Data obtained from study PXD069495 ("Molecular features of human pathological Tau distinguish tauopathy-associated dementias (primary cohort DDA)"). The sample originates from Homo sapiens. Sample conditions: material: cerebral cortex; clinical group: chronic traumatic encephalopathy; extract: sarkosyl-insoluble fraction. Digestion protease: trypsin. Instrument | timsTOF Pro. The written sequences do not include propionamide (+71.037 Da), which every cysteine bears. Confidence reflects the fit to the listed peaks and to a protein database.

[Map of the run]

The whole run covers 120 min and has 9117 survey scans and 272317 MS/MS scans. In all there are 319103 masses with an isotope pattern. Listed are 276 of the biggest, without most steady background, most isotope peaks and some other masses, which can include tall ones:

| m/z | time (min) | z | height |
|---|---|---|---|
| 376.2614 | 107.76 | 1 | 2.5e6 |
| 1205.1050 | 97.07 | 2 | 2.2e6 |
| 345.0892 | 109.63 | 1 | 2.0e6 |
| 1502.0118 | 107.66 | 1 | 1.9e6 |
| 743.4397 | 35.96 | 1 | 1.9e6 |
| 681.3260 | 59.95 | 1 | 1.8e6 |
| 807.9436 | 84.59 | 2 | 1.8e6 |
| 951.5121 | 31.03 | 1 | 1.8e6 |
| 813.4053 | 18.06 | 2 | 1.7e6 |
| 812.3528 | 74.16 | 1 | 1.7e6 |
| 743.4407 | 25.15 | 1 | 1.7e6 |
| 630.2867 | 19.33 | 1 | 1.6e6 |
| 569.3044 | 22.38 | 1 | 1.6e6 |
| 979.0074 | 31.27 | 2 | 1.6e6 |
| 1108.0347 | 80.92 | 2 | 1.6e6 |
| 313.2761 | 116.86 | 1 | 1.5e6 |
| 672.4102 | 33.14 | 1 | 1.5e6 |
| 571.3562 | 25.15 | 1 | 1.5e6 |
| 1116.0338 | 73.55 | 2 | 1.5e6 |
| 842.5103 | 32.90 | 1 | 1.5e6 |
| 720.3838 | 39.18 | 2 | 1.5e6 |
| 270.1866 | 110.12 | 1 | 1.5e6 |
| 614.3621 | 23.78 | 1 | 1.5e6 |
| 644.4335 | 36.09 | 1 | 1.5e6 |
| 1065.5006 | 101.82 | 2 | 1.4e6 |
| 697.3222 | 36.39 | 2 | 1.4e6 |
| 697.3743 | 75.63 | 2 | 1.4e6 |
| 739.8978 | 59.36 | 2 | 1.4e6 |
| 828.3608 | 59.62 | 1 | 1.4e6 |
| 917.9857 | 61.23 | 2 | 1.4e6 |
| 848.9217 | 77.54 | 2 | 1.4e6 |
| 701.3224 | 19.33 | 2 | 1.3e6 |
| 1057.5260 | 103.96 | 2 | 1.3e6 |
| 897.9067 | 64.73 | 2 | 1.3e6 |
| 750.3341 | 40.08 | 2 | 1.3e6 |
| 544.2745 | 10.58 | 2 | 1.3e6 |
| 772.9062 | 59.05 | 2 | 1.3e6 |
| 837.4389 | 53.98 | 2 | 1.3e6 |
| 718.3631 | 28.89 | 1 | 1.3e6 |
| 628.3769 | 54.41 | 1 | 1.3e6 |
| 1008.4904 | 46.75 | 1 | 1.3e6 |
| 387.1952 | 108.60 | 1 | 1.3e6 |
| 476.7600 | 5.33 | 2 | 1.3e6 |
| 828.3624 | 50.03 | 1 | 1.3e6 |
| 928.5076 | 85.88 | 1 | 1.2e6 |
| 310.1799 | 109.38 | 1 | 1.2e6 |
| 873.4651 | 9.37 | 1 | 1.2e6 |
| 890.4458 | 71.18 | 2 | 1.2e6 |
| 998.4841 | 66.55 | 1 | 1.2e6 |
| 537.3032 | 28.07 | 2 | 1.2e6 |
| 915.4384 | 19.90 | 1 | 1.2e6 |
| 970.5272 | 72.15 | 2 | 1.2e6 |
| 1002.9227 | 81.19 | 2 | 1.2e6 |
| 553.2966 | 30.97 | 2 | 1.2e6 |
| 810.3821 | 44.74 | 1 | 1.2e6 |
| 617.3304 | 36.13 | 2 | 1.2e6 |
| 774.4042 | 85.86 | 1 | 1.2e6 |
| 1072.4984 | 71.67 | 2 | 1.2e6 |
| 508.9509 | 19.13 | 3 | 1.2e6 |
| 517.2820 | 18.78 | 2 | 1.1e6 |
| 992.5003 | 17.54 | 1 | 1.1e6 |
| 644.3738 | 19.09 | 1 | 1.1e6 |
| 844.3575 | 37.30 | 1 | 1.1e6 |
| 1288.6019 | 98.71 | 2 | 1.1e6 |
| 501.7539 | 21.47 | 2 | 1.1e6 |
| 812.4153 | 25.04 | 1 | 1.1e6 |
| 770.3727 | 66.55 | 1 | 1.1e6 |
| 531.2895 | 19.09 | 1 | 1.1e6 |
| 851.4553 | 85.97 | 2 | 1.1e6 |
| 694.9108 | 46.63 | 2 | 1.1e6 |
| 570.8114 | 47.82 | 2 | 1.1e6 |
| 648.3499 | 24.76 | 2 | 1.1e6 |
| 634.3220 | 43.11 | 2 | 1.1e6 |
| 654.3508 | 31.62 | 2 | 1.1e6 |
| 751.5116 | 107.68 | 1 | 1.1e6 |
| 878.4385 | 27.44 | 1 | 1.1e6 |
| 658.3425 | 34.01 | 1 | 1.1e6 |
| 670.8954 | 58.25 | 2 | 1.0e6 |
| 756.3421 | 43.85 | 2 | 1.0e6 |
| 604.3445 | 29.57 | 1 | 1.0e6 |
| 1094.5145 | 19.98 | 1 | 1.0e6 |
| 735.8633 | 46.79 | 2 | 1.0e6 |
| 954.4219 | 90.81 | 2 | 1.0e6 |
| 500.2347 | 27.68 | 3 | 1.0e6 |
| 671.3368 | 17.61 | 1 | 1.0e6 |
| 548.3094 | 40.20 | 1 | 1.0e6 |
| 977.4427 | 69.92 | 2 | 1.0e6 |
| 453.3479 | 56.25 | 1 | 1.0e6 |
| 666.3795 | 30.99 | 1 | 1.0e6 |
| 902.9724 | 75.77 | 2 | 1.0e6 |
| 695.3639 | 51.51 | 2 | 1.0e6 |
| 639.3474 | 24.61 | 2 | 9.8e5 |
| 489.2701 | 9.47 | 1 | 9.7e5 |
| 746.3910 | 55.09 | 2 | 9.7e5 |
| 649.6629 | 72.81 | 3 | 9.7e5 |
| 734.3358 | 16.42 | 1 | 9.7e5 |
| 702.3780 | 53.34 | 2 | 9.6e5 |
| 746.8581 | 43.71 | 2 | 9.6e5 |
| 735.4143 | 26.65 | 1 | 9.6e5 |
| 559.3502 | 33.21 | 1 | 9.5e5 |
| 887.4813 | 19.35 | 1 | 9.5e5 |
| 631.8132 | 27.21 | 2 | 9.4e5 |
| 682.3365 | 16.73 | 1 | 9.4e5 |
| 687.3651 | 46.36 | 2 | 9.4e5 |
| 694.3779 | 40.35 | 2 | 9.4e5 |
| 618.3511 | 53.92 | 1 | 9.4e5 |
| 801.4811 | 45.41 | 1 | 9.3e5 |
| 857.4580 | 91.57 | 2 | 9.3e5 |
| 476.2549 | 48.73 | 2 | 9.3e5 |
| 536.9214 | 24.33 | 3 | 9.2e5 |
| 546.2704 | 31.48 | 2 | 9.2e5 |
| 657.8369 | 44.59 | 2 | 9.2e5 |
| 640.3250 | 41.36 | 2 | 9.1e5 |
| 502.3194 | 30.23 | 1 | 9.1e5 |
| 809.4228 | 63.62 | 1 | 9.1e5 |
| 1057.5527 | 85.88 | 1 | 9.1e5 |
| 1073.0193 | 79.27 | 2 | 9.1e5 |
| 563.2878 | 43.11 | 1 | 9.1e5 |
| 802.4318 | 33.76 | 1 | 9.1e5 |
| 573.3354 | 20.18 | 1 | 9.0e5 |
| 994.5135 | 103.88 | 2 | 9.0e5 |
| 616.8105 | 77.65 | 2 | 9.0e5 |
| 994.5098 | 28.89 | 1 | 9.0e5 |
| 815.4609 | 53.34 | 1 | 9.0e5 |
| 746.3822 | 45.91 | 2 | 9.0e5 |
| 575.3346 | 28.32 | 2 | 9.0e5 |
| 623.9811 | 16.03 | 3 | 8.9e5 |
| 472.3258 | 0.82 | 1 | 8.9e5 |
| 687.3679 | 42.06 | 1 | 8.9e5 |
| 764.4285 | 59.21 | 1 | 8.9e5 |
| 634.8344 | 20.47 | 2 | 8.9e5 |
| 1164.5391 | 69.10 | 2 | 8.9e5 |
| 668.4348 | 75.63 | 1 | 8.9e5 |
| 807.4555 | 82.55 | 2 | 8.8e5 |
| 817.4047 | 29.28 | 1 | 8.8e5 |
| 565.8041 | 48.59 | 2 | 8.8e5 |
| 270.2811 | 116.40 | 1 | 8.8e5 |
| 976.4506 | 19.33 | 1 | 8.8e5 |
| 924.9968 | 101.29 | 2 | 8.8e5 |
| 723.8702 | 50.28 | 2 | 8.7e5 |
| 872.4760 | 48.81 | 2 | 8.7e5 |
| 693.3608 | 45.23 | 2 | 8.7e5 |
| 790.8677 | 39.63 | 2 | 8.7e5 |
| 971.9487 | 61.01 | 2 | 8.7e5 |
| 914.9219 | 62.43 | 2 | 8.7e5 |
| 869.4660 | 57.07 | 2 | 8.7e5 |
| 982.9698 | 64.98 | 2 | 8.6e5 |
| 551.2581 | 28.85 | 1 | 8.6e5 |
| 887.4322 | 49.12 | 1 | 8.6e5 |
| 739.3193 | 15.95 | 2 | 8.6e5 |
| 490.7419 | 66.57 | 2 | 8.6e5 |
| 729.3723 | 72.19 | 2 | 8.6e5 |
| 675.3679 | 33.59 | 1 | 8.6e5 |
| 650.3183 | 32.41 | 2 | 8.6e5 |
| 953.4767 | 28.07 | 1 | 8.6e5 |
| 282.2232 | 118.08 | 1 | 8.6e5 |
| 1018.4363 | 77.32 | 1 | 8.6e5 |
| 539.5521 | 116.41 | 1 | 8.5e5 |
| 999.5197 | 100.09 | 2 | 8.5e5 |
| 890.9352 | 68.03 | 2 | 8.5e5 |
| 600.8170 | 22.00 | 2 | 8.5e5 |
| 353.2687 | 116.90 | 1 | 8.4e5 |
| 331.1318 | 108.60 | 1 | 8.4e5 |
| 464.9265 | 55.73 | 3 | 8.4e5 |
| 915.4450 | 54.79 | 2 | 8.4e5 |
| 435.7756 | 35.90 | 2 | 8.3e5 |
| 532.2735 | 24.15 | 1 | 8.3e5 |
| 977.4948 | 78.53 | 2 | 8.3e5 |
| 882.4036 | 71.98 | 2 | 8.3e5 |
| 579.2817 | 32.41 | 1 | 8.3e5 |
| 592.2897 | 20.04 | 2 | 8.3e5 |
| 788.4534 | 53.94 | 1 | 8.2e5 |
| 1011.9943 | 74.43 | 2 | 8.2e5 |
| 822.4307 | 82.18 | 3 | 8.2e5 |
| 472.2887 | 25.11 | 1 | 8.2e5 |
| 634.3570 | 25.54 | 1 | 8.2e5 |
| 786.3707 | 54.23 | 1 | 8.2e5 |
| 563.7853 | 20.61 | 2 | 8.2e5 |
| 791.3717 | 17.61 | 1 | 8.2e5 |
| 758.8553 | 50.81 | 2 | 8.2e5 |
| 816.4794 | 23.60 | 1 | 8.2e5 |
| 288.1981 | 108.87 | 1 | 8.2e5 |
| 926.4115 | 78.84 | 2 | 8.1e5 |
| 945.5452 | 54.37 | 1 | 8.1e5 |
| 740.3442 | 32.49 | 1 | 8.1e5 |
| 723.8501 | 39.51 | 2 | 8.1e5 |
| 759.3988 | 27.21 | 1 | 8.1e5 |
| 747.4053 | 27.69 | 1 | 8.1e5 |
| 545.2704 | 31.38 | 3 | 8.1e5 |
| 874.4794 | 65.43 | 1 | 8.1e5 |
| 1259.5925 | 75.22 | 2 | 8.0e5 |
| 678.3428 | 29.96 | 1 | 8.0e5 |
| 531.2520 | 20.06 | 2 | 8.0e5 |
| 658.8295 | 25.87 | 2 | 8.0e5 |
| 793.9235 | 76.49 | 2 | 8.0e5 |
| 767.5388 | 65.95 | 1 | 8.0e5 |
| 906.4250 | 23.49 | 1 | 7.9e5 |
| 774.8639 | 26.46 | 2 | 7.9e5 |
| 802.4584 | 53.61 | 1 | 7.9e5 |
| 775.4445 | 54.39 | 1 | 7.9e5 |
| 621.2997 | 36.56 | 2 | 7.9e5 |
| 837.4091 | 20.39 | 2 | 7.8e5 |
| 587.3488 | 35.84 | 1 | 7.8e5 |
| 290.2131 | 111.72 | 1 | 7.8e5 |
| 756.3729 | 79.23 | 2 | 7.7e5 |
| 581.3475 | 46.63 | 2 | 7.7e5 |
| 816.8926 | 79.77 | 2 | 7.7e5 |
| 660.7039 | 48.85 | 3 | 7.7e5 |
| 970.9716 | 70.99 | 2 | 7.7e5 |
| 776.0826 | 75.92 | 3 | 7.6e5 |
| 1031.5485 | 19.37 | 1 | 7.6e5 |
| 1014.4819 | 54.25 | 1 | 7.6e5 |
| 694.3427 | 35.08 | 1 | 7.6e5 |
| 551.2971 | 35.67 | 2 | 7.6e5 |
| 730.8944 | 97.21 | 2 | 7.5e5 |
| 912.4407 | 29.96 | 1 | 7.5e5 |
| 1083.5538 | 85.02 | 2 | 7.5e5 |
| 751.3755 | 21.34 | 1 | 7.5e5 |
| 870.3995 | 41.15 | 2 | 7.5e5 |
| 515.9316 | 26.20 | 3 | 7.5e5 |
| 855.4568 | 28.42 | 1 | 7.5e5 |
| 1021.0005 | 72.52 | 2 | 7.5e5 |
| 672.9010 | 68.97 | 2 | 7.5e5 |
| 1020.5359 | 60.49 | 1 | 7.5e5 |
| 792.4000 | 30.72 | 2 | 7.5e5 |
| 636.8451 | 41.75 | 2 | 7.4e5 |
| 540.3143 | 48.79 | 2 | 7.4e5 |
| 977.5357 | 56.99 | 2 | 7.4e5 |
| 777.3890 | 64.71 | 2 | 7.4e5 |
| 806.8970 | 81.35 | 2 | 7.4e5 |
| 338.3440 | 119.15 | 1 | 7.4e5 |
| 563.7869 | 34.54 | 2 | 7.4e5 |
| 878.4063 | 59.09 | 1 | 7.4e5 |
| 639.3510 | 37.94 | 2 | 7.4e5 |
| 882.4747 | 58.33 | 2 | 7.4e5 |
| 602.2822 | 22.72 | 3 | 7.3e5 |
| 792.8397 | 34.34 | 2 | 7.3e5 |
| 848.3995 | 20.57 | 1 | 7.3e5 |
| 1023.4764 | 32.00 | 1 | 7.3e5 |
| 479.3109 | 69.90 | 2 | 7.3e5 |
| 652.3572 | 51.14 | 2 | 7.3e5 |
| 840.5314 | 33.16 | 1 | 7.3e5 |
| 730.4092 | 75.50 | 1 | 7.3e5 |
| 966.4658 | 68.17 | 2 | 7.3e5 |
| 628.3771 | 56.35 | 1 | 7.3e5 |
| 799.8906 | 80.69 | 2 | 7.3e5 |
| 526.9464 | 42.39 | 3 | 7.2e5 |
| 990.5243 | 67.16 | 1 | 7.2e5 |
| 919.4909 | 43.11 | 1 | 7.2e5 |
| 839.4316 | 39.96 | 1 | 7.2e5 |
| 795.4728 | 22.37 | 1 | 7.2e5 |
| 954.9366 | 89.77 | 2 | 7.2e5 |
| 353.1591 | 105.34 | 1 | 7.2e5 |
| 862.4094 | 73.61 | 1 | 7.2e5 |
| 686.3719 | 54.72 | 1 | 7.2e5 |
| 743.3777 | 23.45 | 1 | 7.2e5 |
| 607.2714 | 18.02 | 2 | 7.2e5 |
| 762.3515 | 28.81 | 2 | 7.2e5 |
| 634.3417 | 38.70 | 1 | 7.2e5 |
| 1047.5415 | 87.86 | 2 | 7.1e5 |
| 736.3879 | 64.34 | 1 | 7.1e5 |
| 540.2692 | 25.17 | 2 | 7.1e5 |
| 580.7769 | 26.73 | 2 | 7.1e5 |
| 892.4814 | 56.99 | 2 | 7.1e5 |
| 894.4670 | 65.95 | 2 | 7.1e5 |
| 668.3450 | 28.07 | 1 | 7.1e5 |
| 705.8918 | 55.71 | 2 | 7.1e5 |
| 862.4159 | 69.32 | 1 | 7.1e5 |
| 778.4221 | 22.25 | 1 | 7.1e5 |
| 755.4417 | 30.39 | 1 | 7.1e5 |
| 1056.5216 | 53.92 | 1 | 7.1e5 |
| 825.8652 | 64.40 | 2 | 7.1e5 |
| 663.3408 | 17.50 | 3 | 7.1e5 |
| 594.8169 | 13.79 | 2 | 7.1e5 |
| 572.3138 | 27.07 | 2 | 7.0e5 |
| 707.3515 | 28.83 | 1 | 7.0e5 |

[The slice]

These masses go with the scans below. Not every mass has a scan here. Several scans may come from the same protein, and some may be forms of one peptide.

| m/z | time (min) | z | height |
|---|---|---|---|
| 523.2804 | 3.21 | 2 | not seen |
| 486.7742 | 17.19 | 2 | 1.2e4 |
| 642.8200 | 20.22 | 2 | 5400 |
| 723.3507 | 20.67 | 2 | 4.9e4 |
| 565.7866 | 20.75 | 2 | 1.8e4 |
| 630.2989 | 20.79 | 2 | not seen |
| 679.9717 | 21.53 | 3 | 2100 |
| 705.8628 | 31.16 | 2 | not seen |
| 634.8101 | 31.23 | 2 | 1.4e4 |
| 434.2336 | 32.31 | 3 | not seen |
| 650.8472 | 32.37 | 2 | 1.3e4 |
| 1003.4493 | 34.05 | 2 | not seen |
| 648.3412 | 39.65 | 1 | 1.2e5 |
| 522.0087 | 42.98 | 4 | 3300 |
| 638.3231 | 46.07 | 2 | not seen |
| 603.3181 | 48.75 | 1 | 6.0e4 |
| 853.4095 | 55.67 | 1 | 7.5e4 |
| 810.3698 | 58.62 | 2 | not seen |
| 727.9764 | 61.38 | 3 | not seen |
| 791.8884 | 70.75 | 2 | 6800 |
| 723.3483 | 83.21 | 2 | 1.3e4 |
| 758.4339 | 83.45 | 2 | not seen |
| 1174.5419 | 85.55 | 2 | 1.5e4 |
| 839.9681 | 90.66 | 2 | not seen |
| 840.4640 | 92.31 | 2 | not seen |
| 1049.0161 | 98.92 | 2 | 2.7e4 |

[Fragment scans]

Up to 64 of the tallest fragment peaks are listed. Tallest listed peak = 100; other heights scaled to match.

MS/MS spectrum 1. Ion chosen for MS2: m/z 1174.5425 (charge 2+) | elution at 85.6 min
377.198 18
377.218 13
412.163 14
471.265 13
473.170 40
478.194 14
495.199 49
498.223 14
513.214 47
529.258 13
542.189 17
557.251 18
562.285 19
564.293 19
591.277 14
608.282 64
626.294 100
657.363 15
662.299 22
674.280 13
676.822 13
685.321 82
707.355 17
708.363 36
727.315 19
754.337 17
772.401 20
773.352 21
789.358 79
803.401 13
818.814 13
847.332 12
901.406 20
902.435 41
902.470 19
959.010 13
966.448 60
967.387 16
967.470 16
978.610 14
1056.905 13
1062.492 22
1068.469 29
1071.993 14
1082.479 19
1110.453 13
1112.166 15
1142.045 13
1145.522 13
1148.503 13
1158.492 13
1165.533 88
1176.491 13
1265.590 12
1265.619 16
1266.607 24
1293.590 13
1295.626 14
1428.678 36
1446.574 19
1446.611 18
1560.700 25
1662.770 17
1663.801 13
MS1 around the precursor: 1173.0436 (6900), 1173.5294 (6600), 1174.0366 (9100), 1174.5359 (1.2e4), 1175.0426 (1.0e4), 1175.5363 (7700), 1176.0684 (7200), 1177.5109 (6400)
Best match: [-17.0265]-QWNTLYLCGTDEYGTATETK
ID confidence: fairly high
Marked peaks: 377.198 y3+ | 707.355 y7+ | 608.282 y11++ | 1446.611 y13+ | 412.163 b3+ | 513.214 b4+ | 626.294 b5+ | 789.358 b6+ | 902.435 b7+ | 495.199 b4-H2O+ | 1165.533 prec-H2O++

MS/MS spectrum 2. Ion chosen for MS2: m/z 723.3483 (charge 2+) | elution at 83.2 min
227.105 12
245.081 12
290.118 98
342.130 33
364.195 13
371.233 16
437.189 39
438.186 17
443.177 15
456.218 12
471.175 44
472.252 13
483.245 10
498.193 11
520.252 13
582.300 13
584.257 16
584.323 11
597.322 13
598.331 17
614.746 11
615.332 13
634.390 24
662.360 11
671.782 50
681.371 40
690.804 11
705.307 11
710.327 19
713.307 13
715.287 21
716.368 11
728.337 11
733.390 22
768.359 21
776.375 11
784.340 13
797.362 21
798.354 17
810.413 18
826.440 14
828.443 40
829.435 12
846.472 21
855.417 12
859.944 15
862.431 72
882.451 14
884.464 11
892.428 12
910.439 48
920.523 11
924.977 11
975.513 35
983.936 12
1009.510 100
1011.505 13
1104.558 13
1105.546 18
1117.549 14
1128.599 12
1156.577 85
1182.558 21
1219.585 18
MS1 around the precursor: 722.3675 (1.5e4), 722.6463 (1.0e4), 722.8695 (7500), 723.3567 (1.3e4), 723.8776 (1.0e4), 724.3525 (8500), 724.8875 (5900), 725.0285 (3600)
Best match: DNVPFHSLVFPC
ID confidence: high
Marked peaks: 290.118 y2+ | 437.189 y3+ | 1117.549 y9+ | 710.327 b6+ | 797.362 b7+ | 910.439 b8+ | 1009.510 b9+ | 1156.577 b10+ | 855.417 y7-H2O+ | 892.428 b8-H2O+ | 882.451 a8+ | 582.300 internal PFHSL | 681.371 internal PFHSLV

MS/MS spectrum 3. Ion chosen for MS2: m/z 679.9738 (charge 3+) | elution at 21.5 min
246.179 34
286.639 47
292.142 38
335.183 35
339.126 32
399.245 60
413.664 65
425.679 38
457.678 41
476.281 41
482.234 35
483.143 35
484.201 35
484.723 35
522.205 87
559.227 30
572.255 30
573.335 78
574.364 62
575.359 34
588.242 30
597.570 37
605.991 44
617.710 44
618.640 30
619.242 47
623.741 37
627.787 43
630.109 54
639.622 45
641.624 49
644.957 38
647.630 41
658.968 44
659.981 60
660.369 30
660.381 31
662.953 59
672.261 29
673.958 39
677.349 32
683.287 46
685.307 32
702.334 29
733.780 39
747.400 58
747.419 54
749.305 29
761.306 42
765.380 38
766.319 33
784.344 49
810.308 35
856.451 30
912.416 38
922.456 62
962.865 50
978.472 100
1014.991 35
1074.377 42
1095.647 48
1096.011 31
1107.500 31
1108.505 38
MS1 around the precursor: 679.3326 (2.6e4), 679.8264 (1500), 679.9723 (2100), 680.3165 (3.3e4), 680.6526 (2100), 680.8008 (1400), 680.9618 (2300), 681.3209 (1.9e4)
Best match: AM[+15.9949]HQAQTM[+15.9949]EGCSSPMVVK
ID confidence: high
Marked peaks: 246.179 y2+ | 476.281 y4+ | 573.335 y5+ | 660.369 y6+ | 747.400 y7+ | 978.472 y9+ | 1107.500 y10+ | 627.787 y11++ | 484.201 b4+ | 683.287 b6+ | 784.344 b7+ | 559.227 b10++ | 766.319 b7-H2O+ | 457.678 b8-NH3++ | 522.205 b9-NH3++ | 673.958 prec-H2O+++ | 1108.505 y10+ isotope

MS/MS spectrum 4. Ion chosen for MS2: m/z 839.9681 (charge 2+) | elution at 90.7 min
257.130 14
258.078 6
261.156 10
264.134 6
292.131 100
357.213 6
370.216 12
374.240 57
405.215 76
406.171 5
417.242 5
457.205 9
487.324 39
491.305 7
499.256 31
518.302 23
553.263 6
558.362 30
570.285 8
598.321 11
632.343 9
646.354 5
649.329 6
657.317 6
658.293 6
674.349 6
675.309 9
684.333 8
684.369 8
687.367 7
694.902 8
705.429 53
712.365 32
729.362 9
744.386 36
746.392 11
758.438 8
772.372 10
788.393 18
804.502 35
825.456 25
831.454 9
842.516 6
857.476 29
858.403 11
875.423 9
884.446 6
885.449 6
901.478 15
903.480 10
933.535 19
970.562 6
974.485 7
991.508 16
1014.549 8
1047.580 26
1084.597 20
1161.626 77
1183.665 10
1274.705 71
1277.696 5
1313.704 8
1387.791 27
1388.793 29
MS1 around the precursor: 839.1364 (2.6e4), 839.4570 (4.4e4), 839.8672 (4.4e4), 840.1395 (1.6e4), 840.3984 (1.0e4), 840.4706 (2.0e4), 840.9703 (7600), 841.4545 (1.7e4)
Best match: YQILNNEVFAILNK
ID confidence: high
Marked peaks: 261.156 y2+ | 374.240 y3+ | 487.324 y4+ | 558.362 y5+ | 705.429 y6+ | 804.502 y7+ | 933.535 y8+ | 1047.580 y9+ | 1161.626 y10+ | 1274.705 y11+ | 1387.791 y12+ | 758.438 y13++ | 292.131 b2+ | 405.215 b3+ | 518.302 b4+ | 632.343 b5+ | 746.392 b6+ | 875.423 b7+ | 974.485 b8+ | 357.213 y3-NH3+ | 729.362 b6-NH3+ | 858.403 b7-NH3+ | 264.134 a2+ | 831.454 prec-NH3++ | 457.205 internal NNEV | 1388.793 y12+ isotope

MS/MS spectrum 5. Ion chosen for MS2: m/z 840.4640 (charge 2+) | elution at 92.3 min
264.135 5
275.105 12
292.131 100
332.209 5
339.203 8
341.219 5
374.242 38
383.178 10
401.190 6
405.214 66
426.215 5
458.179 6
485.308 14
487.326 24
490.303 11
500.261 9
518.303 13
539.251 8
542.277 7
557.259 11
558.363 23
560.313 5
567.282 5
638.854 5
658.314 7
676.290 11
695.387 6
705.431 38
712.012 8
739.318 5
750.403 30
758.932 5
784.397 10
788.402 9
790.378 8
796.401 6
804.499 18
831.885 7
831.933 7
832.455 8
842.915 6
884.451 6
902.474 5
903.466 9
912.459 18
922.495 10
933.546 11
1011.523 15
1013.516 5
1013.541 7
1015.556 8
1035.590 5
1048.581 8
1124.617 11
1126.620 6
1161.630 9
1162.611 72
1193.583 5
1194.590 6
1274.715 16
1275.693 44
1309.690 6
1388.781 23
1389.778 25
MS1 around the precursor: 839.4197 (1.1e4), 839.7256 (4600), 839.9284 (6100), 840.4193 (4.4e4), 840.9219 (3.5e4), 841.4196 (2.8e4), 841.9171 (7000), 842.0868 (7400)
Against scan 4, this peptide measures about 0.99 Da heavier. Recurring here: scan 4's b3+, b4+, y3+, y4+, y5+, y6+, y7+ and y8+. Moved by the same mass, divided by the ion's charge: that scan's y9+ to 1048.581, y10+ to 1162.611, y11+ to 1275.693, y12+ to 1388.781, y13++ to 758.932.
Best match: YQILNN[+0.9840]EVFAILNK
ID confidence: fairly high
Alternative assignments: YQILN[+0.9840]NEVFAILNK - very low
The site of the modification is ambiguous.
Marked peaks, taking the likeliest candidate: 374.242 y3+ | 487.326 y4+ | 558.363 y5+ | 705.431 y6+ | 804.499 y7+ | 933.546 y8+ | 1048.581 y9+ | 1162.611 y10+ | 1275.693 y11+ | 1388.781 y12+ | 758.932 y13++ | 292.131 b2+ | 405.214 b3+ | 518.303 b4+ | 1193.583 b10+ | 750.403 y13-NH3++ | 275.105 b2-NH3+ | 264.135 a2+ | 490.303 a4+ | 831.933 prec-NH3++ | 341.219 internal ILN | 1194.590 b10+ isotope | 1389.778 y12+ isotope

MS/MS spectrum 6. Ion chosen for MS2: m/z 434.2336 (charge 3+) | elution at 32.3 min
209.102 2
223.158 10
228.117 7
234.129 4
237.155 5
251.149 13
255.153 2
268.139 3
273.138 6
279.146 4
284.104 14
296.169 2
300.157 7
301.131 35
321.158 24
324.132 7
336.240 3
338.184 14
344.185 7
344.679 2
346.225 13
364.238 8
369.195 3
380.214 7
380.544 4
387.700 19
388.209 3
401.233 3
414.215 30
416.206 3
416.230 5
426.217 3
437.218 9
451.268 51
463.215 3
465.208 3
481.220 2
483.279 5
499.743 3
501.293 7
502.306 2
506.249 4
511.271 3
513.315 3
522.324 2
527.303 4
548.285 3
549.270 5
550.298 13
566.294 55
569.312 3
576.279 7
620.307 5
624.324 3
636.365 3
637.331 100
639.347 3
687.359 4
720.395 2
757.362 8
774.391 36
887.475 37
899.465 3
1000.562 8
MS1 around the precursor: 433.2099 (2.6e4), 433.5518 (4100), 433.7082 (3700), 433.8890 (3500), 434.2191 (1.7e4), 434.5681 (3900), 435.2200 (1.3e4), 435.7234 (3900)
Best match: YHIIHADIYR
ID confidence: high
Marked peaks: 338.184 y2+ | 451.268 y3+ | 566.294 y4+ | 637.331 y5+ | 774.391 y6+ | 387.700 y6++ | 887.475 y7+ | 1000.562 y8+ | 569.312 y9++ | 301.131 b2+ | 414.215 b3+ | 527.303 b4+ | 321.158 y2-NH3+ | 548.285 y4-H2O+ | 549.270 y4-NH3+ | 620.307 y5-NH3+ | 757.362 y6-NH3+ | 273.138 a2+ | 209.102 internal HA | 223.158 internal HI-CO | 251.149 internal HI | 300.157 internal ADI | 324.132 internal HAD | 364.238 internal HII | 437.218 internal IHAD | 501.293 internal HIIH

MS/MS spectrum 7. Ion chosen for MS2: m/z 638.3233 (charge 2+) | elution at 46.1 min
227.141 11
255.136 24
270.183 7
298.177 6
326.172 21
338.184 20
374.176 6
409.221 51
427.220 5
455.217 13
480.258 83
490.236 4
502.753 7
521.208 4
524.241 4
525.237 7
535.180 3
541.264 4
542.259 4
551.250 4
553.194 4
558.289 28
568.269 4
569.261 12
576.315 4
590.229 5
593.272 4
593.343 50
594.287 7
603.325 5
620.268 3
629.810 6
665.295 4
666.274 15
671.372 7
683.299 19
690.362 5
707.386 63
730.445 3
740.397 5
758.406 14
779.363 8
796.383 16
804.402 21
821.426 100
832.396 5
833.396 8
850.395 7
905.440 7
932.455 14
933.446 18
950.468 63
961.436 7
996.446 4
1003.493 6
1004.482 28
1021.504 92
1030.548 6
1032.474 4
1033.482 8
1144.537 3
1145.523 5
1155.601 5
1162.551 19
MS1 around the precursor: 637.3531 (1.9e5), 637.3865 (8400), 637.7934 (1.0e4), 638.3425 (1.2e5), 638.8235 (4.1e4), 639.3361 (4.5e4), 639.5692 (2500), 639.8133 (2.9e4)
Best match: CRSHQLAAYR
ID confidence: low
Marked peaks: 338.184 y2+ | 409.221 y3+ | 480.258 y4+ | 593.343 y5+ | 683.299 b5+ | 796.383 b6+ | 576.315 y5-NH3+ | 665.295 b5-H2O+ | 666.274 b5-NH3+ | 779.363 b6-NH3+ | 850.395 b7-NH3+ | 542.259 b9-H2O++ | 629.810 prec-NH3++

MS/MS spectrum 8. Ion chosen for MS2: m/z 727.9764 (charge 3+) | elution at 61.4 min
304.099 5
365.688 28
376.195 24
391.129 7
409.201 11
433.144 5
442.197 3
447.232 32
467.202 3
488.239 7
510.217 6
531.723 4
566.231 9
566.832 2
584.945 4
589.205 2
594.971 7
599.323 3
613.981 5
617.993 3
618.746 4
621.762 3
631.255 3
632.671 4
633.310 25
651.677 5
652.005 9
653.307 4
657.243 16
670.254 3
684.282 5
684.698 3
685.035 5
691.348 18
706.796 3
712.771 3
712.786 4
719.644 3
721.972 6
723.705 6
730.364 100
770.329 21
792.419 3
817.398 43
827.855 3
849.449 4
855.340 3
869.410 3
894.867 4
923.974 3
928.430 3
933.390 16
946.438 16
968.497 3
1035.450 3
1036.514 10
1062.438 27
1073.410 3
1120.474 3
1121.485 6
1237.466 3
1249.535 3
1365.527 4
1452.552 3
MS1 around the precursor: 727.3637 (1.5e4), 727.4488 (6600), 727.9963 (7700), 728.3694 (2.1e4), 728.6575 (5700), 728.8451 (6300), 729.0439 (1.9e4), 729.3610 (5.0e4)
Best match: ADHWM[+15.9949]LYECESPWAGGSR
ID confidence: high
Marked peaks: 376.195 y4+ | 447.232 y5+ | 633.310 y6+ | 730.364 y7+ | 365.688 y7++ | 817.398 y8+ | 409.201 y8++ | 946.438 y9+ | 1120.474 y10+ | 1249.535 y11+ | 706.796 y12++ | 510.217 b4+ | 657.243 b5+ | 770.329 b6+ | 933.390 b7+ | 467.202 b7++ | 1062.438 b8+ | 531.723 b8++ | 618.746 b9++ | 1365.527 b10+ | 1452.552 b11+ | 928.430 y9-H2O+ | 827.855 y14-H2O++ | 894.867 b14-H2O++ | 721.972 prec-H2O+++ | 304.099 internal EC | 391.129 internal CES

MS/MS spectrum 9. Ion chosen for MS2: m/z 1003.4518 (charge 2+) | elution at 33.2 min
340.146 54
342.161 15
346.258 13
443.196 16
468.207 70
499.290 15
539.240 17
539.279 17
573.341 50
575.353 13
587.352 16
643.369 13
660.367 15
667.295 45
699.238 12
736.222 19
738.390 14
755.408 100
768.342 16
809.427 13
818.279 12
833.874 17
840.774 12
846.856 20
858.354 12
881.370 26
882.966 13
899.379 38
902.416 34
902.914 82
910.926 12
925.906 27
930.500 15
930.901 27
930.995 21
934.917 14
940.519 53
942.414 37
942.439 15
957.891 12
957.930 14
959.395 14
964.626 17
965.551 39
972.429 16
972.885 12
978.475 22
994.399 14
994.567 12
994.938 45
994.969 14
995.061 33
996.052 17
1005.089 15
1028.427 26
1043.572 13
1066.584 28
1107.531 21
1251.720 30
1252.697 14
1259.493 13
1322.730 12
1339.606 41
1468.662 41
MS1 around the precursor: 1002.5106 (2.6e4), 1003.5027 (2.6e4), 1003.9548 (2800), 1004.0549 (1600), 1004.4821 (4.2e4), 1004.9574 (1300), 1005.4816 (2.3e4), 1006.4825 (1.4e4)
Against scan 3, this peptide measures about 32.01 Da lighter. Shared peaks include scan 3's y5+, y6+ and y9+.
Best match: AMHQAQTMEGCSSPMVVK
ID confidence: high
Marked peaks: 573.341 y5+ | 660.367 y6+ | 978.475 y9+ | 1107.531 y10+ | 1339.606 y12+ | 833.874 y15++ | 902.416 y16++ | 340.146 b3+ | 468.207 b4+ | 539.240 b5+ | 667.295 b6+ | 768.342 b7+ | 899.379 b8+ | 1028.427 b9+ | 1259.493 b11+ | 881.370 b8-H2O+ | 994.938 prec-NH3++

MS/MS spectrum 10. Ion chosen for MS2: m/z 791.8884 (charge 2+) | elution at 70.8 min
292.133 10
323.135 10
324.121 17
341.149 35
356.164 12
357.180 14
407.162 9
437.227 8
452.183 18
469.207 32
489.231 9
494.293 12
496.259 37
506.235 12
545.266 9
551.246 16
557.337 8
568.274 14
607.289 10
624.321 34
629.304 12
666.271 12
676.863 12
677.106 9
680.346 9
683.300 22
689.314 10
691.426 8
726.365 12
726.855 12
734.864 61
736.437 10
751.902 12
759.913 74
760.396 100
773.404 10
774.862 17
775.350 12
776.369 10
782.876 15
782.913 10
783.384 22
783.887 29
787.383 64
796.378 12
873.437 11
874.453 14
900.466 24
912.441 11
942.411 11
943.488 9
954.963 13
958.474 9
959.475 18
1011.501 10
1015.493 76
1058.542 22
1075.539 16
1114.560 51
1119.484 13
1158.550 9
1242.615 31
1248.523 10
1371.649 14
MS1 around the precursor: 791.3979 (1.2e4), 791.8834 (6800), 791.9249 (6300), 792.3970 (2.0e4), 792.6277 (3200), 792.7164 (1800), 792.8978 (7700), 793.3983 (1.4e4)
Best match: NPEQVDLYQFMAK
ID confidence: high
Marked peaks: 496.259 y4+ | 624.321 y5+ | 787.383 y6+ | 900.466 y7+ | 1015.493 y8+ | 1114.560 y9+ | 1242.615 y10+ | 1371.649 y11+ | 734.864 y12++ | 341.149 b3+ | 469.207 b4+ | 568.274 b5+ | 683.300 b6+ | 796.378 b7+ | 607.289 y5-NH3+ | 323.135 b3-H2O+ | 324.121 b3-NH3+ | 452.183 b4-NH3+ | 551.246 b5-NH3+ | 666.271 b6-NH3+ | 942.411 b8-NH3+ | 782.876 prec-H2O++ | 357.180 internal EQV | 783.384 prec-H2O++ isotope | 783.887 prec-H2O++ 2nd isotope

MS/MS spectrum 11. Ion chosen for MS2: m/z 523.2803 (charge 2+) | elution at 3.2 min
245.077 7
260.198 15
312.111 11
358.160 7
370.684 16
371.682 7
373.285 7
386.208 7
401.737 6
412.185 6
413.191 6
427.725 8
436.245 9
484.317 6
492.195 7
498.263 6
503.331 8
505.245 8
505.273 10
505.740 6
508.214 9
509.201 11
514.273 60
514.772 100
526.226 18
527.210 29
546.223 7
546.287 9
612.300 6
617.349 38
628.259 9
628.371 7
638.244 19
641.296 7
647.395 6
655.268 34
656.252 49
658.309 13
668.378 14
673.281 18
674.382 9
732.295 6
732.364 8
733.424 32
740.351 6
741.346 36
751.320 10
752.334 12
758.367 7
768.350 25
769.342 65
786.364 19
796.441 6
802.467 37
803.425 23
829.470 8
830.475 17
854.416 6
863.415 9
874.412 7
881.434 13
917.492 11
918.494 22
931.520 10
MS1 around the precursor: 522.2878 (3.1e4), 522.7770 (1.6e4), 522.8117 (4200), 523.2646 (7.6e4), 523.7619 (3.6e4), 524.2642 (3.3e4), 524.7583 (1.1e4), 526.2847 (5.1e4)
Best match: QDGKDEIIK
ID confidence: high
Marked peaks: 260.198 y2+ | 373.285 y3+ | 617.349 y5+ | 802.467 y7+ | 401.737 y7++ | 917.492 y8+ | 673.281 b6+ | 786.364 b7+ | 484.317 y4-H2O+ | 412.185 b4-NH3+ | 526.226 b5-H2O+ | 527.210 b5-NH3+ | 655.268 b6-H2O+ | 656.252 b6-NH3+ | 768.350 b7-H2O+ | 769.342 b7-NH3+ | 881.434 b8-H2O+ | 758.367 a7+ | 514.273 prec-H2O++ | 514.772 prec-NH3++ | 245.077 internal DE | 358.160 internal DEI

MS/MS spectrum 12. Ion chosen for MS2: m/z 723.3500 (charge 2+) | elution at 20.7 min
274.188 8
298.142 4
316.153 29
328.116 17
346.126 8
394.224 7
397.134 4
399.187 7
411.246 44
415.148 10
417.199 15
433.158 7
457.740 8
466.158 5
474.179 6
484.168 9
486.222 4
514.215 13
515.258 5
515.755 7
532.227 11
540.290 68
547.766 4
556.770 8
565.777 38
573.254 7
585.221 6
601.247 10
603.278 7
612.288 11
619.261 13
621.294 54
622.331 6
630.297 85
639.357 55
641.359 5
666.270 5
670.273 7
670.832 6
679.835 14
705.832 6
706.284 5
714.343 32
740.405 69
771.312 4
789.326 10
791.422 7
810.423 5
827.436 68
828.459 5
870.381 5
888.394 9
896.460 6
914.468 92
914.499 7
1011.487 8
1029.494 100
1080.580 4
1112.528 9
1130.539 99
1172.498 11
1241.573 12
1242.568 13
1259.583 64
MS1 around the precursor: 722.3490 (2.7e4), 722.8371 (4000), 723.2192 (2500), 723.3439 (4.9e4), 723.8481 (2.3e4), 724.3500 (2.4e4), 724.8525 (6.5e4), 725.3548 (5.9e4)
Best match: SVETDSSTVEHVR
ID confidence: high
Marked peaks: 274.188 y2+ | 411.246 y3+ | 540.290 y4+ | 639.357 y5+ | 740.405 y6+ | 827.436 y7+ | 914.468 y8+ | 457.740 y8++ | 1029.494 y9+ | 515.258 y9++ | 1130.539 y10+ | 565.777 y10++ | 1259.583 y11+ | 630.297 y11++ | 679.835 y12++ | 316.153 b3+ | 417.199 b4+ | 532.227 b5+ | 619.261 b6+ | 706.284 b7+ | 1172.498 b11+ | 394.224 y3-NH3+ | 622.331 y5-NH3+ | 810.423 y7-NH3+ | 896.460 y8-H2O+ | 1011.487 y9-H2O+ | 1112.528 y10-H2O+ | 556.770 y10-H2O++ | 1241.573 y11-H2O+ | 1242.568 y11-NH3+ | 621.294 y11-H2O++ | 670.832 y12-H2O++ | 298.142 b3-H2O+ | 399.187 b4-H2O+ | 514.215 b5-H2O+ | 601.247 b6-H2O+ | 789.326 b8-H2O+ | 888.394 b9-H2O+ | 714.343 prec-H2O++ | 328.116 internal ETD-H2O | 346.126 internal ETD | 433.158 internal ETDS

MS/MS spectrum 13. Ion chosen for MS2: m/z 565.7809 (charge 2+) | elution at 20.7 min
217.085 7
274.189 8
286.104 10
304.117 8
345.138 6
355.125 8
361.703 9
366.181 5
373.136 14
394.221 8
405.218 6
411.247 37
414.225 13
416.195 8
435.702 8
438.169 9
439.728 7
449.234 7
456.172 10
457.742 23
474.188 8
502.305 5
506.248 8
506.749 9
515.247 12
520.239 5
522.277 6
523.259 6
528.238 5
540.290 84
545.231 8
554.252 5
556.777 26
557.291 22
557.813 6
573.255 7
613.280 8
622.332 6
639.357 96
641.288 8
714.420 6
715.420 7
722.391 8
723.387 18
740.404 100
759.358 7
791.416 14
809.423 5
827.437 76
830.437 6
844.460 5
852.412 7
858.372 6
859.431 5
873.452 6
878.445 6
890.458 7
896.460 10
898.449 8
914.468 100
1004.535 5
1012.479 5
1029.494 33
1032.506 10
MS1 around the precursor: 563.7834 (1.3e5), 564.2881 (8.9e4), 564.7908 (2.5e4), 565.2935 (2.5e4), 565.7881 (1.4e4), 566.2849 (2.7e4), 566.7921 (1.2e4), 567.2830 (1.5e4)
Compared with scan 12, this peptide measures about 315.14 Da lighter. The peaks in common include scan 12's y4+, y5+, y6+, y7+, y8+, y8++, y9+ and y9++. Shifted by that mass: that scan's b5+ to 217.085 (b2+ here), b6+ to 304.117 (b3+ here).
Best match: TDSSTVEHVR
ID confidence: high
Marked peaks: 274.189 y2+ | 411.247 y3+ | 540.290 y4+ | 639.357 y5+ | 740.404 y6+ | 827.437 y7+ | 414.225 y7++ | 914.468 y8+ | 457.742 y8++ | 1029.494 y9+ | 515.247 y9++ | 217.085 b2+ | 304.117 b3+ | 394.221 y3-NH3+ | 522.277 y4-H2O+ | 523.259 y4-NH3+ | 622.332 y5-NH3+ | 722.391 y6-H2O+ | 723.387 y6-NH3+ | 361.703 y6-H2O++ | 809.423 y7-H2O+ | 405.218 y7-H2O++ | 896.460 y8-H2O+ | 1012.479 y9-NH3+ | 506.248 y9-H2O++ | 286.104 b3-H2O+ | 373.136 b4-H2O+ | 474.188 b5-H2O+ | 573.255 b6-H2O+ | 556.777 prec-H2O++ | 366.181 internal VEH | 506.749 y9-H2O++ isotope

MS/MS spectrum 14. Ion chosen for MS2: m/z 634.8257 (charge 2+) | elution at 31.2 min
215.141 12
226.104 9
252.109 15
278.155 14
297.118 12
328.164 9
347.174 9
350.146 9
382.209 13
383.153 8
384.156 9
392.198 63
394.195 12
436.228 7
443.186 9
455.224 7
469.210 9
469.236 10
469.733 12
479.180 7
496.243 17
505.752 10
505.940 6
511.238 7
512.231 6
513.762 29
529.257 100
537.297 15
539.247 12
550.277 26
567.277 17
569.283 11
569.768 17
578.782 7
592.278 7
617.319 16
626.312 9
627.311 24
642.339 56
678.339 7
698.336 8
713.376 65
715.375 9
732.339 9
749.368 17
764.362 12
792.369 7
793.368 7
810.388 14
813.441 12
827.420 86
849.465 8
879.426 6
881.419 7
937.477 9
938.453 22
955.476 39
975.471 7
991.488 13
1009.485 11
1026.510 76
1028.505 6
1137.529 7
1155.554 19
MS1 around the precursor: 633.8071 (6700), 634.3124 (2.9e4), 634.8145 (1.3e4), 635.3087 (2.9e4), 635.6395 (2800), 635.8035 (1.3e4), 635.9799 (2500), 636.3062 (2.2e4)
Best match: LEAQNALHNMK
ID confidence: high
Marked peaks: 278.155 y2+ | 392.198 y3+ | 529.257 y4+ | 642.339 y5+ | 713.376 y6+ | 827.420 y7+ | 955.476 y8+ | 1026.510 y9+ | 513.762 y9++ | 1155.554 y10+ | 627.311 b6+ | 991.488 b9+ | 496.243 b9++ | 512.231 y4-NH3+ | 810.388 y7-NH3+ | 938.453 y8-NH3+ | 469.733 y8-NH3++ | 1009.485 y9-NH3+ | 1137.529 y10-H2O+ | 569.283 y10-H2O++ | 569.768 y10-NH3++ | 539.247 b5-NH3+ | 215.141 a2+ | 626.312 prec-NH3++ | 252.109 internal HN | 436.228 internal NALH | 443.186 internal EAQN

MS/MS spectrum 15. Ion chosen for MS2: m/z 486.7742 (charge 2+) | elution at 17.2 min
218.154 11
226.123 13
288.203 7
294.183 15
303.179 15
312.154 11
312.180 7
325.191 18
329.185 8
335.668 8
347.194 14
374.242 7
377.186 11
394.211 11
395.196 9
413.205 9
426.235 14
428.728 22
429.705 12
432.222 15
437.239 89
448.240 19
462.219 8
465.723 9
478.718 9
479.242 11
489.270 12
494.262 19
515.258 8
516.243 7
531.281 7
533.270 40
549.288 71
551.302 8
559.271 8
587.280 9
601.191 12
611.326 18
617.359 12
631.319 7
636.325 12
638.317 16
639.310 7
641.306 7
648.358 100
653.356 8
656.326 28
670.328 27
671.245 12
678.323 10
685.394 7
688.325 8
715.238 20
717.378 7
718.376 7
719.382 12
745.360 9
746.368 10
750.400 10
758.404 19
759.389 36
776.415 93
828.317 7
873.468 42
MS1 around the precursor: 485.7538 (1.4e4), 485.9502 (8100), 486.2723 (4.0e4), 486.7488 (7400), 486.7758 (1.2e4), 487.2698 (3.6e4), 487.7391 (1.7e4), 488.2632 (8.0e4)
Best match: VPQVTTEAK
ID confidence: high
Marked peaks: 218.154 y2+ | 347.194 y3+ | 448.240 y4+ | 549.288 y5+ | 648.358 y6+ | 776.415 y7+ | 873.468 y8+ | 437.239 y8++ | 325.191 b3+ | 329.185 y3-H2O+ | 531.281 y5-H2O+ | 758.404 y7-H2O+ | 759.389 y7-NH3+ | 428.728 y8-NH3++ | 426.235 internal PQVT | 656.326 internal PQVTTE

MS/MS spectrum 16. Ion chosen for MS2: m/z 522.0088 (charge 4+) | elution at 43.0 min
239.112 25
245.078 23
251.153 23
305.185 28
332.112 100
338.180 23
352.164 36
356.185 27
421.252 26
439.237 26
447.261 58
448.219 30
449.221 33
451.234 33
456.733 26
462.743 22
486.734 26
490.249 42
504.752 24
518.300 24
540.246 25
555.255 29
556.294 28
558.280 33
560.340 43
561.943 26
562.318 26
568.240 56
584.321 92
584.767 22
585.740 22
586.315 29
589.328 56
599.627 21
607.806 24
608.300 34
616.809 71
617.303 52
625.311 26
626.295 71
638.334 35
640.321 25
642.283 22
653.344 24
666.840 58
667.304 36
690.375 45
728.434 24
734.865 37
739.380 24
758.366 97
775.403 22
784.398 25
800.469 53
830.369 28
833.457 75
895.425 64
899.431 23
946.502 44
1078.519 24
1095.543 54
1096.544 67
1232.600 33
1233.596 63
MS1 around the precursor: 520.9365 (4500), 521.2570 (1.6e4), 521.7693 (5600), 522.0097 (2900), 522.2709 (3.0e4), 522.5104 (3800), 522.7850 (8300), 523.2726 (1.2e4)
Best match: SVSEDVHVHSLHCYFVR
ID confidence: high
Marked peaks: 421.252 y3+ | 584.321 y4+ | 758.366 y5+ | 895.425 y6+ | 448.219 y6++ | 504.752 y7++ | 1095.543 y8+ | 1232.600 y9+ | 616.809 y9++ | 734.865 y11++ | 490.249 y11+++ | 784.398 y12++ | 1078.519 y8-NH3+ | 607.806 y9-H2O++ | 608.300 y9-NH3++ | 775.403 y12-H2O++ | 486.734 b9-H2O++ | 332.112 internal SED | 338.180 internal HSL | 352.164 internal DVH | 451.234 internal DVHV | 1096.544 y8+ isotope

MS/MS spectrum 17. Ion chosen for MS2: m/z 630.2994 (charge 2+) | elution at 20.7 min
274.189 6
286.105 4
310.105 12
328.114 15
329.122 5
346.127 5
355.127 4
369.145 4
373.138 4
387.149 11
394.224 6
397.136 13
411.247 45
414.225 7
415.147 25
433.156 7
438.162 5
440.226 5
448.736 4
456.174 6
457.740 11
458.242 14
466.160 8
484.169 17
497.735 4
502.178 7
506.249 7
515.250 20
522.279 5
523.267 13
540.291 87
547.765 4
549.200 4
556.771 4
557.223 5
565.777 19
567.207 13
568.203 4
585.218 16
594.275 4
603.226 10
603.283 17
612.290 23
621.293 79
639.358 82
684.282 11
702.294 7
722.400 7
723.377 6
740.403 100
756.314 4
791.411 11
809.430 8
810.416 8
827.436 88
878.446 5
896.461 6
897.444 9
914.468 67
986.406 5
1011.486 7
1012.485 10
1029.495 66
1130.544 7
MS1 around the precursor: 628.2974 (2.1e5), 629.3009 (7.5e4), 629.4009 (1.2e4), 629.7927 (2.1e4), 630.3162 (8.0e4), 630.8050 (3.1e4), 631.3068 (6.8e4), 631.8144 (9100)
Against scan 13, this peptide measures about 129.04 Da heavier. Shared peaks include scan 13's y5+, y6+, y7+, y7++, y8+, y8++, y9+ and y9++. Shifted by that mass: that scan's b2+ to 346.127 (b3+ here), b3+ to 433.156 (b4+ here).
Best match: ETDSSTVEHVR
ID confidence: high
Marked peaks: 274.189 y2+ | 411.247 y3+ | 540.291 y4+ | 639.358 y5+ | 740.403 y6+ | 827.436 y7+ | 414.225 y7++ | 914.468 y8+ | 457.740 y8++ | 1029.495 y9+ | 515.250 y9++ | 1130.544 y10+ | 565.777 y10++ | 346.127 b3+ | 433.156 b4+ | 986.406 b9+ | 394.224 y3-NH3+ | 522.279 y4-H2O+ | 523.267 y4-NH3+ | 722.400 y6-H2O+ | 723.377 y6-NH3+ | 809.430 y7-H2O+ | 810.416 y7-NH3+ | 896.461 y8-H2O+ | 897.444 y8-NH3+ | 448.736 y8-H2O++ | 1011.486 y9-H2O+ | 1012.485 y9-NH3+ | 506.249 y9-H2O++ | 556.771 y10-H2O++ | 328.114 b3-H2O+ | 415.147 b4-H2O+ | 502.178 b5-H2O+ | 603.226 b6-H2O+ | 702.294 b7-H2O+ | 621.293 prec-H2O++

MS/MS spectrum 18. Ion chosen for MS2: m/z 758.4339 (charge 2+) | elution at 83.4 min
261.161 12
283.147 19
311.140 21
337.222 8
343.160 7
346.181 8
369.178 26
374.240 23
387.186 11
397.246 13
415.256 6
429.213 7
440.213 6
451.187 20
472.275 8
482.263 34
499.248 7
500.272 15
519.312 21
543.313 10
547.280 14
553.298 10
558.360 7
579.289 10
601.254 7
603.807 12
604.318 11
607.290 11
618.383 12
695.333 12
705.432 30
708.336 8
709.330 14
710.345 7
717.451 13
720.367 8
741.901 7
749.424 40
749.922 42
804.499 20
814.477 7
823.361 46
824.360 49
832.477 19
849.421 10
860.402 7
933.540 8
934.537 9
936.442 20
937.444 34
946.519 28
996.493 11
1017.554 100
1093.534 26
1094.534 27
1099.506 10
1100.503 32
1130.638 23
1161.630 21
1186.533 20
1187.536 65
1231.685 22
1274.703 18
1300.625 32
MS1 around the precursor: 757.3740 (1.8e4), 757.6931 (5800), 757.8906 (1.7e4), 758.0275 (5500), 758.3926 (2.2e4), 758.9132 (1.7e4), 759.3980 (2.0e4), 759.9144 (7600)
Relative to scan 4, the neutral mass is about 163.07 Da lighter. Recurring here: that scan's y2+, y3+, y5+, y6+, y7+, y8+, y10+ and y11+.
Best match: QILNNEVFAILNK
ID confidence: high
Marked peaks: 261.161 y2+ | 374.240 y3+ | 558.360 y5+ | 705.432 y6+ | 804.499 y7+ | 933.540 y8+ | 1161.630 y10+ | 1274.703 y11+ | 337.222 b3-H2O+ | 695.333 b6-NH3+ | 749.424 prec-H2O++ | 749.922 prec-NH3++ | 934.537 y8+ isotope

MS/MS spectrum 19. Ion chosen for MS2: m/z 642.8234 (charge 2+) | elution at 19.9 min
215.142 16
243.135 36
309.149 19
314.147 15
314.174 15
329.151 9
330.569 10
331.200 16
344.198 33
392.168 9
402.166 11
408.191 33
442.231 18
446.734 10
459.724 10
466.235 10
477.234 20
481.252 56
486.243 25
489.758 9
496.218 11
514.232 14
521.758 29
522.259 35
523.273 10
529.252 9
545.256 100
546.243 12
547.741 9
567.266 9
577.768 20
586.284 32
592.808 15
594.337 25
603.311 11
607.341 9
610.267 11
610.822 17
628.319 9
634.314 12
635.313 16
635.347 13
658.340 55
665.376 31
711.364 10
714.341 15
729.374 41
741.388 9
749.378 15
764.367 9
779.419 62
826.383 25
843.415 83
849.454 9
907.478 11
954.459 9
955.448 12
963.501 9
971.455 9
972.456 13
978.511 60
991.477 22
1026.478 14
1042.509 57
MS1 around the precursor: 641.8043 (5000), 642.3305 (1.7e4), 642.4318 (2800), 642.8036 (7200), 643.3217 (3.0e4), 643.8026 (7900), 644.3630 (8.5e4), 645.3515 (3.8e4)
Compared with scan 14, this peptide measures about 16.00 Da heavier. Recurring here: scan 14's b9+. Shifted by that mass: scan 14's y3+ to 408.191, y4+ to 545.256, y5+ to 658.340, y6+ to 729.374, y7+ to 843.415.
Best match: LEAQNALHNM[+15.9949]K
ID confidence: high
Marked peaks: 408.191 y3+ | 545.256 y4+ | 658.340 y5+ | 729.374 y6+ | 843.415 y7+ | 971.455 y8+ | 486.243 y8++ | 1042.509 y9+ | 521.758 y9++ | 586.284 y10++ | 243.135 b2+ | 314.174 b3+ | 442.231 b4+ | 991.477 b9+ | 481.252 y4-CH4SO+ | 594.337 y5-CH4SO+ | 665.376 y6-CH4SO+ | 779.419 y7-CH4SO+ | 826.383 y7-NH3+ | 907.478 y8-CH4SO+ | 954.459 y8-NH3+ | 978.511 y9-CH4SO+ | 489.758 y9-CH4SO++ | 577.768 y10-NH3++ | 215.142 a2+ | 963.501 a9+ | 610.822 prec-CH4SO++ | 634.314 prec-NH3++ | 314.147 internal AQN | 522.259 y9++ isotope

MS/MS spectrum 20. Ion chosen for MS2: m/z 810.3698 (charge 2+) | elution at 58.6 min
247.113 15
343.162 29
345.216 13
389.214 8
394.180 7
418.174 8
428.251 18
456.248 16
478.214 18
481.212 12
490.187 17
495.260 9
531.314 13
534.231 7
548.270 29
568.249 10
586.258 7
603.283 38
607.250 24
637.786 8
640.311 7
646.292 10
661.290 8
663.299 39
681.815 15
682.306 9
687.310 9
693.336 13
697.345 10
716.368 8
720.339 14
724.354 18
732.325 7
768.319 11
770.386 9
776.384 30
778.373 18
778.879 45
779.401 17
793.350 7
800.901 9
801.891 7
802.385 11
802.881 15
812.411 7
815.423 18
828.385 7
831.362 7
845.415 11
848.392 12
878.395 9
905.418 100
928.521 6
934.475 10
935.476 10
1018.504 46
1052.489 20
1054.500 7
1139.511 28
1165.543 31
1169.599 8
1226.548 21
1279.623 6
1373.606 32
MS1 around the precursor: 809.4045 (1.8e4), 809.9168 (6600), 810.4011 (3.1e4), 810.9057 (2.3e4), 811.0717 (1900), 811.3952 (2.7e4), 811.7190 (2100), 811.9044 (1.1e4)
Best match: VM[+15.9949]FSSFGQIEECR
ID confidence: high
Marked peaks: 478.214 y3+ | 607.250 y4+ | 720.339 y5+ | 848.392 y6+ | 905.418 y7+ | 1052.489 y8+ | 1139.511 y9+ | 1226.548 y10+ | 1373.606 y11+ | 687.310 y11++ | 247.113 b2+ | 394.180 b3+ | 481.212 b4+ | 568.249 b5+ | 831.362 y6-NH3+
Likely co-fragmented peptide: LDNLM[+15.9949]LELDGTENK, 2+, precursor 810.90. Ions: 343.162 b3+ | 456.248 b4+ | 548.270 y5+ | 603.283 b5+ | 663.299 y6+ | 716.368 b6+ | 776.384 y7+ | 1018.504 y9+ | 1165.543 y10+

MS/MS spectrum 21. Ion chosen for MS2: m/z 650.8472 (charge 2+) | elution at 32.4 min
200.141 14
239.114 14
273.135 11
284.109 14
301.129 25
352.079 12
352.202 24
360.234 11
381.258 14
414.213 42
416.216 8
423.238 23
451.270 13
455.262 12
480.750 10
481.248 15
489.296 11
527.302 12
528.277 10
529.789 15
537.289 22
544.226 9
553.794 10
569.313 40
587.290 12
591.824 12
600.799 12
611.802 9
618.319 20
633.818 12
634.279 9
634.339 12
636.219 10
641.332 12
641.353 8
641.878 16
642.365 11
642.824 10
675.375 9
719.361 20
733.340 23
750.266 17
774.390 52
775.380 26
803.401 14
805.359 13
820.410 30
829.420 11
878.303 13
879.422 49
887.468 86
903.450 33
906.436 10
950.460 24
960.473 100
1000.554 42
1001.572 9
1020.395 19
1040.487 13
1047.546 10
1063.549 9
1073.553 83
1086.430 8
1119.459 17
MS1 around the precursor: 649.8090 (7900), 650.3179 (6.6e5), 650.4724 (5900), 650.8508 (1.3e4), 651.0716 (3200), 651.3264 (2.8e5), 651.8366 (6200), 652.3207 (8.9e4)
Same neutral mass as scan 6, in a different charge state and at about the same time. The peaks in common include scan 6's b2+, b3+, b4+, y3+, y6+, y7+, y8+ and y9++.
Best match: YHIIHADIYR
ID confidence: high
Marked peaks: 451.270 y3+ | 774.390 y6+ | 887.468 y7+ | 1000.554 y8+ | 569.313 y9++ | 301.129 b2+ | 414.213 b3+ | 527.302 b4+ | 273.135 a2+
Likely co-fragmented peptide: THLAPYSDELR, 2+, precursor 651.33. Ions: 239.114 b2+ | 423.238 b4+ | 879.422 y7+ | 950.460 y8+ | 1063.549 y9+

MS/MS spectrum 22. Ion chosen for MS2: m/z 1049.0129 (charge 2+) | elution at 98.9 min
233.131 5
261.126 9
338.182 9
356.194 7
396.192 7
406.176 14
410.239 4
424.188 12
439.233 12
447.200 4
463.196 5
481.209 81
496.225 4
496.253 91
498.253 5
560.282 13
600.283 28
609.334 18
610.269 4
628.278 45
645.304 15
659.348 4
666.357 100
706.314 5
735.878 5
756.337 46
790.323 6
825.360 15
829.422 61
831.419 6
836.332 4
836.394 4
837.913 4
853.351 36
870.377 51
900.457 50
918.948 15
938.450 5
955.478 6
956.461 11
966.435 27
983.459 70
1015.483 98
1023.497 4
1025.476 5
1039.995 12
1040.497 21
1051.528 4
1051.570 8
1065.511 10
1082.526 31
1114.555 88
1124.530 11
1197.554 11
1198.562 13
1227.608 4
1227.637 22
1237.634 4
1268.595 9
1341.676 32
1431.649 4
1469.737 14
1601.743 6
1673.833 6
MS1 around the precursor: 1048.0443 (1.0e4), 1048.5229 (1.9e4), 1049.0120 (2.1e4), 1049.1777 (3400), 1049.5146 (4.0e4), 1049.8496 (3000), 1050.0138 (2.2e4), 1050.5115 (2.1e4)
Best match: unknown

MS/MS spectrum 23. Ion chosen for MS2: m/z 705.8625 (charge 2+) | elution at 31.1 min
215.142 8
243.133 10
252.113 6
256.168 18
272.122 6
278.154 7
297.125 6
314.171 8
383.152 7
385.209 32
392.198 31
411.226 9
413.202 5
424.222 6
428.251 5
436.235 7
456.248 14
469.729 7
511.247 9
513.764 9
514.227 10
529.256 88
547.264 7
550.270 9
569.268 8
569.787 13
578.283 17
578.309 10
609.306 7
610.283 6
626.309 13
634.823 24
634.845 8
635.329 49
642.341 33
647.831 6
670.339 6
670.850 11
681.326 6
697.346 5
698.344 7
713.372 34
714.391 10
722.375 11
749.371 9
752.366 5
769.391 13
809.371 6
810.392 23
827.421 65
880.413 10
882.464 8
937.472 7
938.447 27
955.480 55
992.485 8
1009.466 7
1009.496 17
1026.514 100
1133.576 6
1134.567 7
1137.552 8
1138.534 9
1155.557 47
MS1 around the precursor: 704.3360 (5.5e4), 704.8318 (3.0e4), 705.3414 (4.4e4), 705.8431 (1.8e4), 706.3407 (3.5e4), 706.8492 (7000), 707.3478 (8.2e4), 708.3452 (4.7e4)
Against scan 14, the neutral mass is about 142.07 Da heavier. The peaks in common include scan 14's y4+, y5+, y6+, y7+, y8+, y9+, y9++ and y10+. Shifted by that mass: that scan's b6+ to 769.391 (b8+ here), b9+ to 1133.576 (b11+ here).
Best match: AALEAQNALHNMK
ID confidence: high
Marked peaks: 278.154 y2+ | 392.198 y3+ | 529.256 y4+ | 642.341 y5+ | 713.372 y6+ | 827.421 y7+ | 955.480 y8+ | 1026.514 y9+ | 513.764 y9++ | 1155.557 y10+ | 578.283 y10++ | 634.823 y11++ | 670.339 y12++ | 256.168 b3+ | 385.209 b4+ | 456.248 b5+ | 698.344 b7+ | 769.391 b8+ | 882.464 b9+ | 1133.576 b11+ | 511.247 y4-H2O+ | 810.392 y7-NH3+ | 938.447 y8-NH3+ | 469.729 y8-NH3++ | 1009.496 y9-NH3+ | 1137.552 y10-H2O+ | 1138.534 y10-NH3+ | 569.268 y10-H2O++ | 626.309 y11-NH3++ | 681.326 b7-NH3+ | 752.366 b8-NH3+ | 428.251 a5+ | 697.346 prec-NH3++ | 215.142 internal LE-CO | 243.133 internal LE | 314.171 internal ALE | 383.152 internal HNM

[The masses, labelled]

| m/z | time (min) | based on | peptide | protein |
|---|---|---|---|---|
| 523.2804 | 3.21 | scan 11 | QDGKDEIIK | CYFIP2 |
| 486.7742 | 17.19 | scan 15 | VPQVTTEAK | CEND1 |
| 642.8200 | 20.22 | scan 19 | LEAQNALHNM[+15.9949]K | CELF1 |
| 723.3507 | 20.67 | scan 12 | SVETDSSTVEHVR | CYFIP2 |
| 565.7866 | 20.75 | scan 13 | TDSSTVEHVR | CYFIP2 |
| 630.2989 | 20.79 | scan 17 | ETDSSTVEHVR | CYFIP2 |
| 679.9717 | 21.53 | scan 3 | AM[+15.9949]HQAQTM[+15.9949]EGCSSPMVVK | CELF1 |
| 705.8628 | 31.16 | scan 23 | AALEAQNALHNMK | CELF1 |
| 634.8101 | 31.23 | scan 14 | LEAQNALHNMK | CELF1 |
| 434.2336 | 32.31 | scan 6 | YHIIHADIYR | MARS1 |
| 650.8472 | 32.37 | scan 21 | YHIIHADIYR | MARS1 |
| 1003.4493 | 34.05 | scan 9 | AMHQAQTMEGCSSPMVVK | CELF1 |
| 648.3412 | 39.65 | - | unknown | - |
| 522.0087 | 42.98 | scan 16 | SVSEDVHVHSLHCYFVR | ACOT8 |
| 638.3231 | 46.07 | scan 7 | CRSHQLAAYR (uncertain) | TANC1, if the peptide is right |
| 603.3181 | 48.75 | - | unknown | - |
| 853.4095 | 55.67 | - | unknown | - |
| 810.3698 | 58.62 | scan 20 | VM[+15.9949]FSSFGQIEECR | CELF1 |
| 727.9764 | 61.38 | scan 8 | ADHWM[+15.9949]LYECESPWAGGSR | ACOT8 |
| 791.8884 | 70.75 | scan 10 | NPEQVDLYQFMAK | MARS1 |
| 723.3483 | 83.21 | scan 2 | DNVPFHSLVFPC | MARS1 |
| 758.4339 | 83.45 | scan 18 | QILNNEVFAILNK | CYFIP2 |
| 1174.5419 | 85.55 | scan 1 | [-17.0265]-QWNTLYLCGTDEYGTATETK | MARS1 |
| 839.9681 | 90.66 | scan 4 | YQILNNEVFAILNK | CYFIP2 |
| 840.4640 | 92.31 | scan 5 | YQILNN[+0.9840]EVFAILNK (site uncertain) | CYFIP2 |
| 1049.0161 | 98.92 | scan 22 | unknown | - |

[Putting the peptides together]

- Scans 1, 2, 6, 10 and 21: 4 peptides of Methionine--tRNA ligase, cytoplasmic (MARS1, P56192). These scans cover residues 302-321, 336-345 and 542-566 of its 900 residues.
- Scans 3, 9, 14, 19, 20 and 23: 4 peptides of CUGBP Elav-like family member 1 (CELF1, Q92879). These scans cover residues 71-83, 126-138 and 167-184 of its 486 residues.
- Scans 4, 5, 11, 12, 13, 17 and 18: 6 peptides of Cytoplasmic FMR1-interacting protein 2 (CYFIP2, Q96F07). These scans cover residues 1213-1221, 1235-1248 and 1252-1264 of its 1278 residues.
- Scans 8 and 16: 2 peptides of Acyl-coenzyme A thioesterase 8 (ACOT8, O14734). These scans cover residues 70-86 and 267-284 of its 319 residues.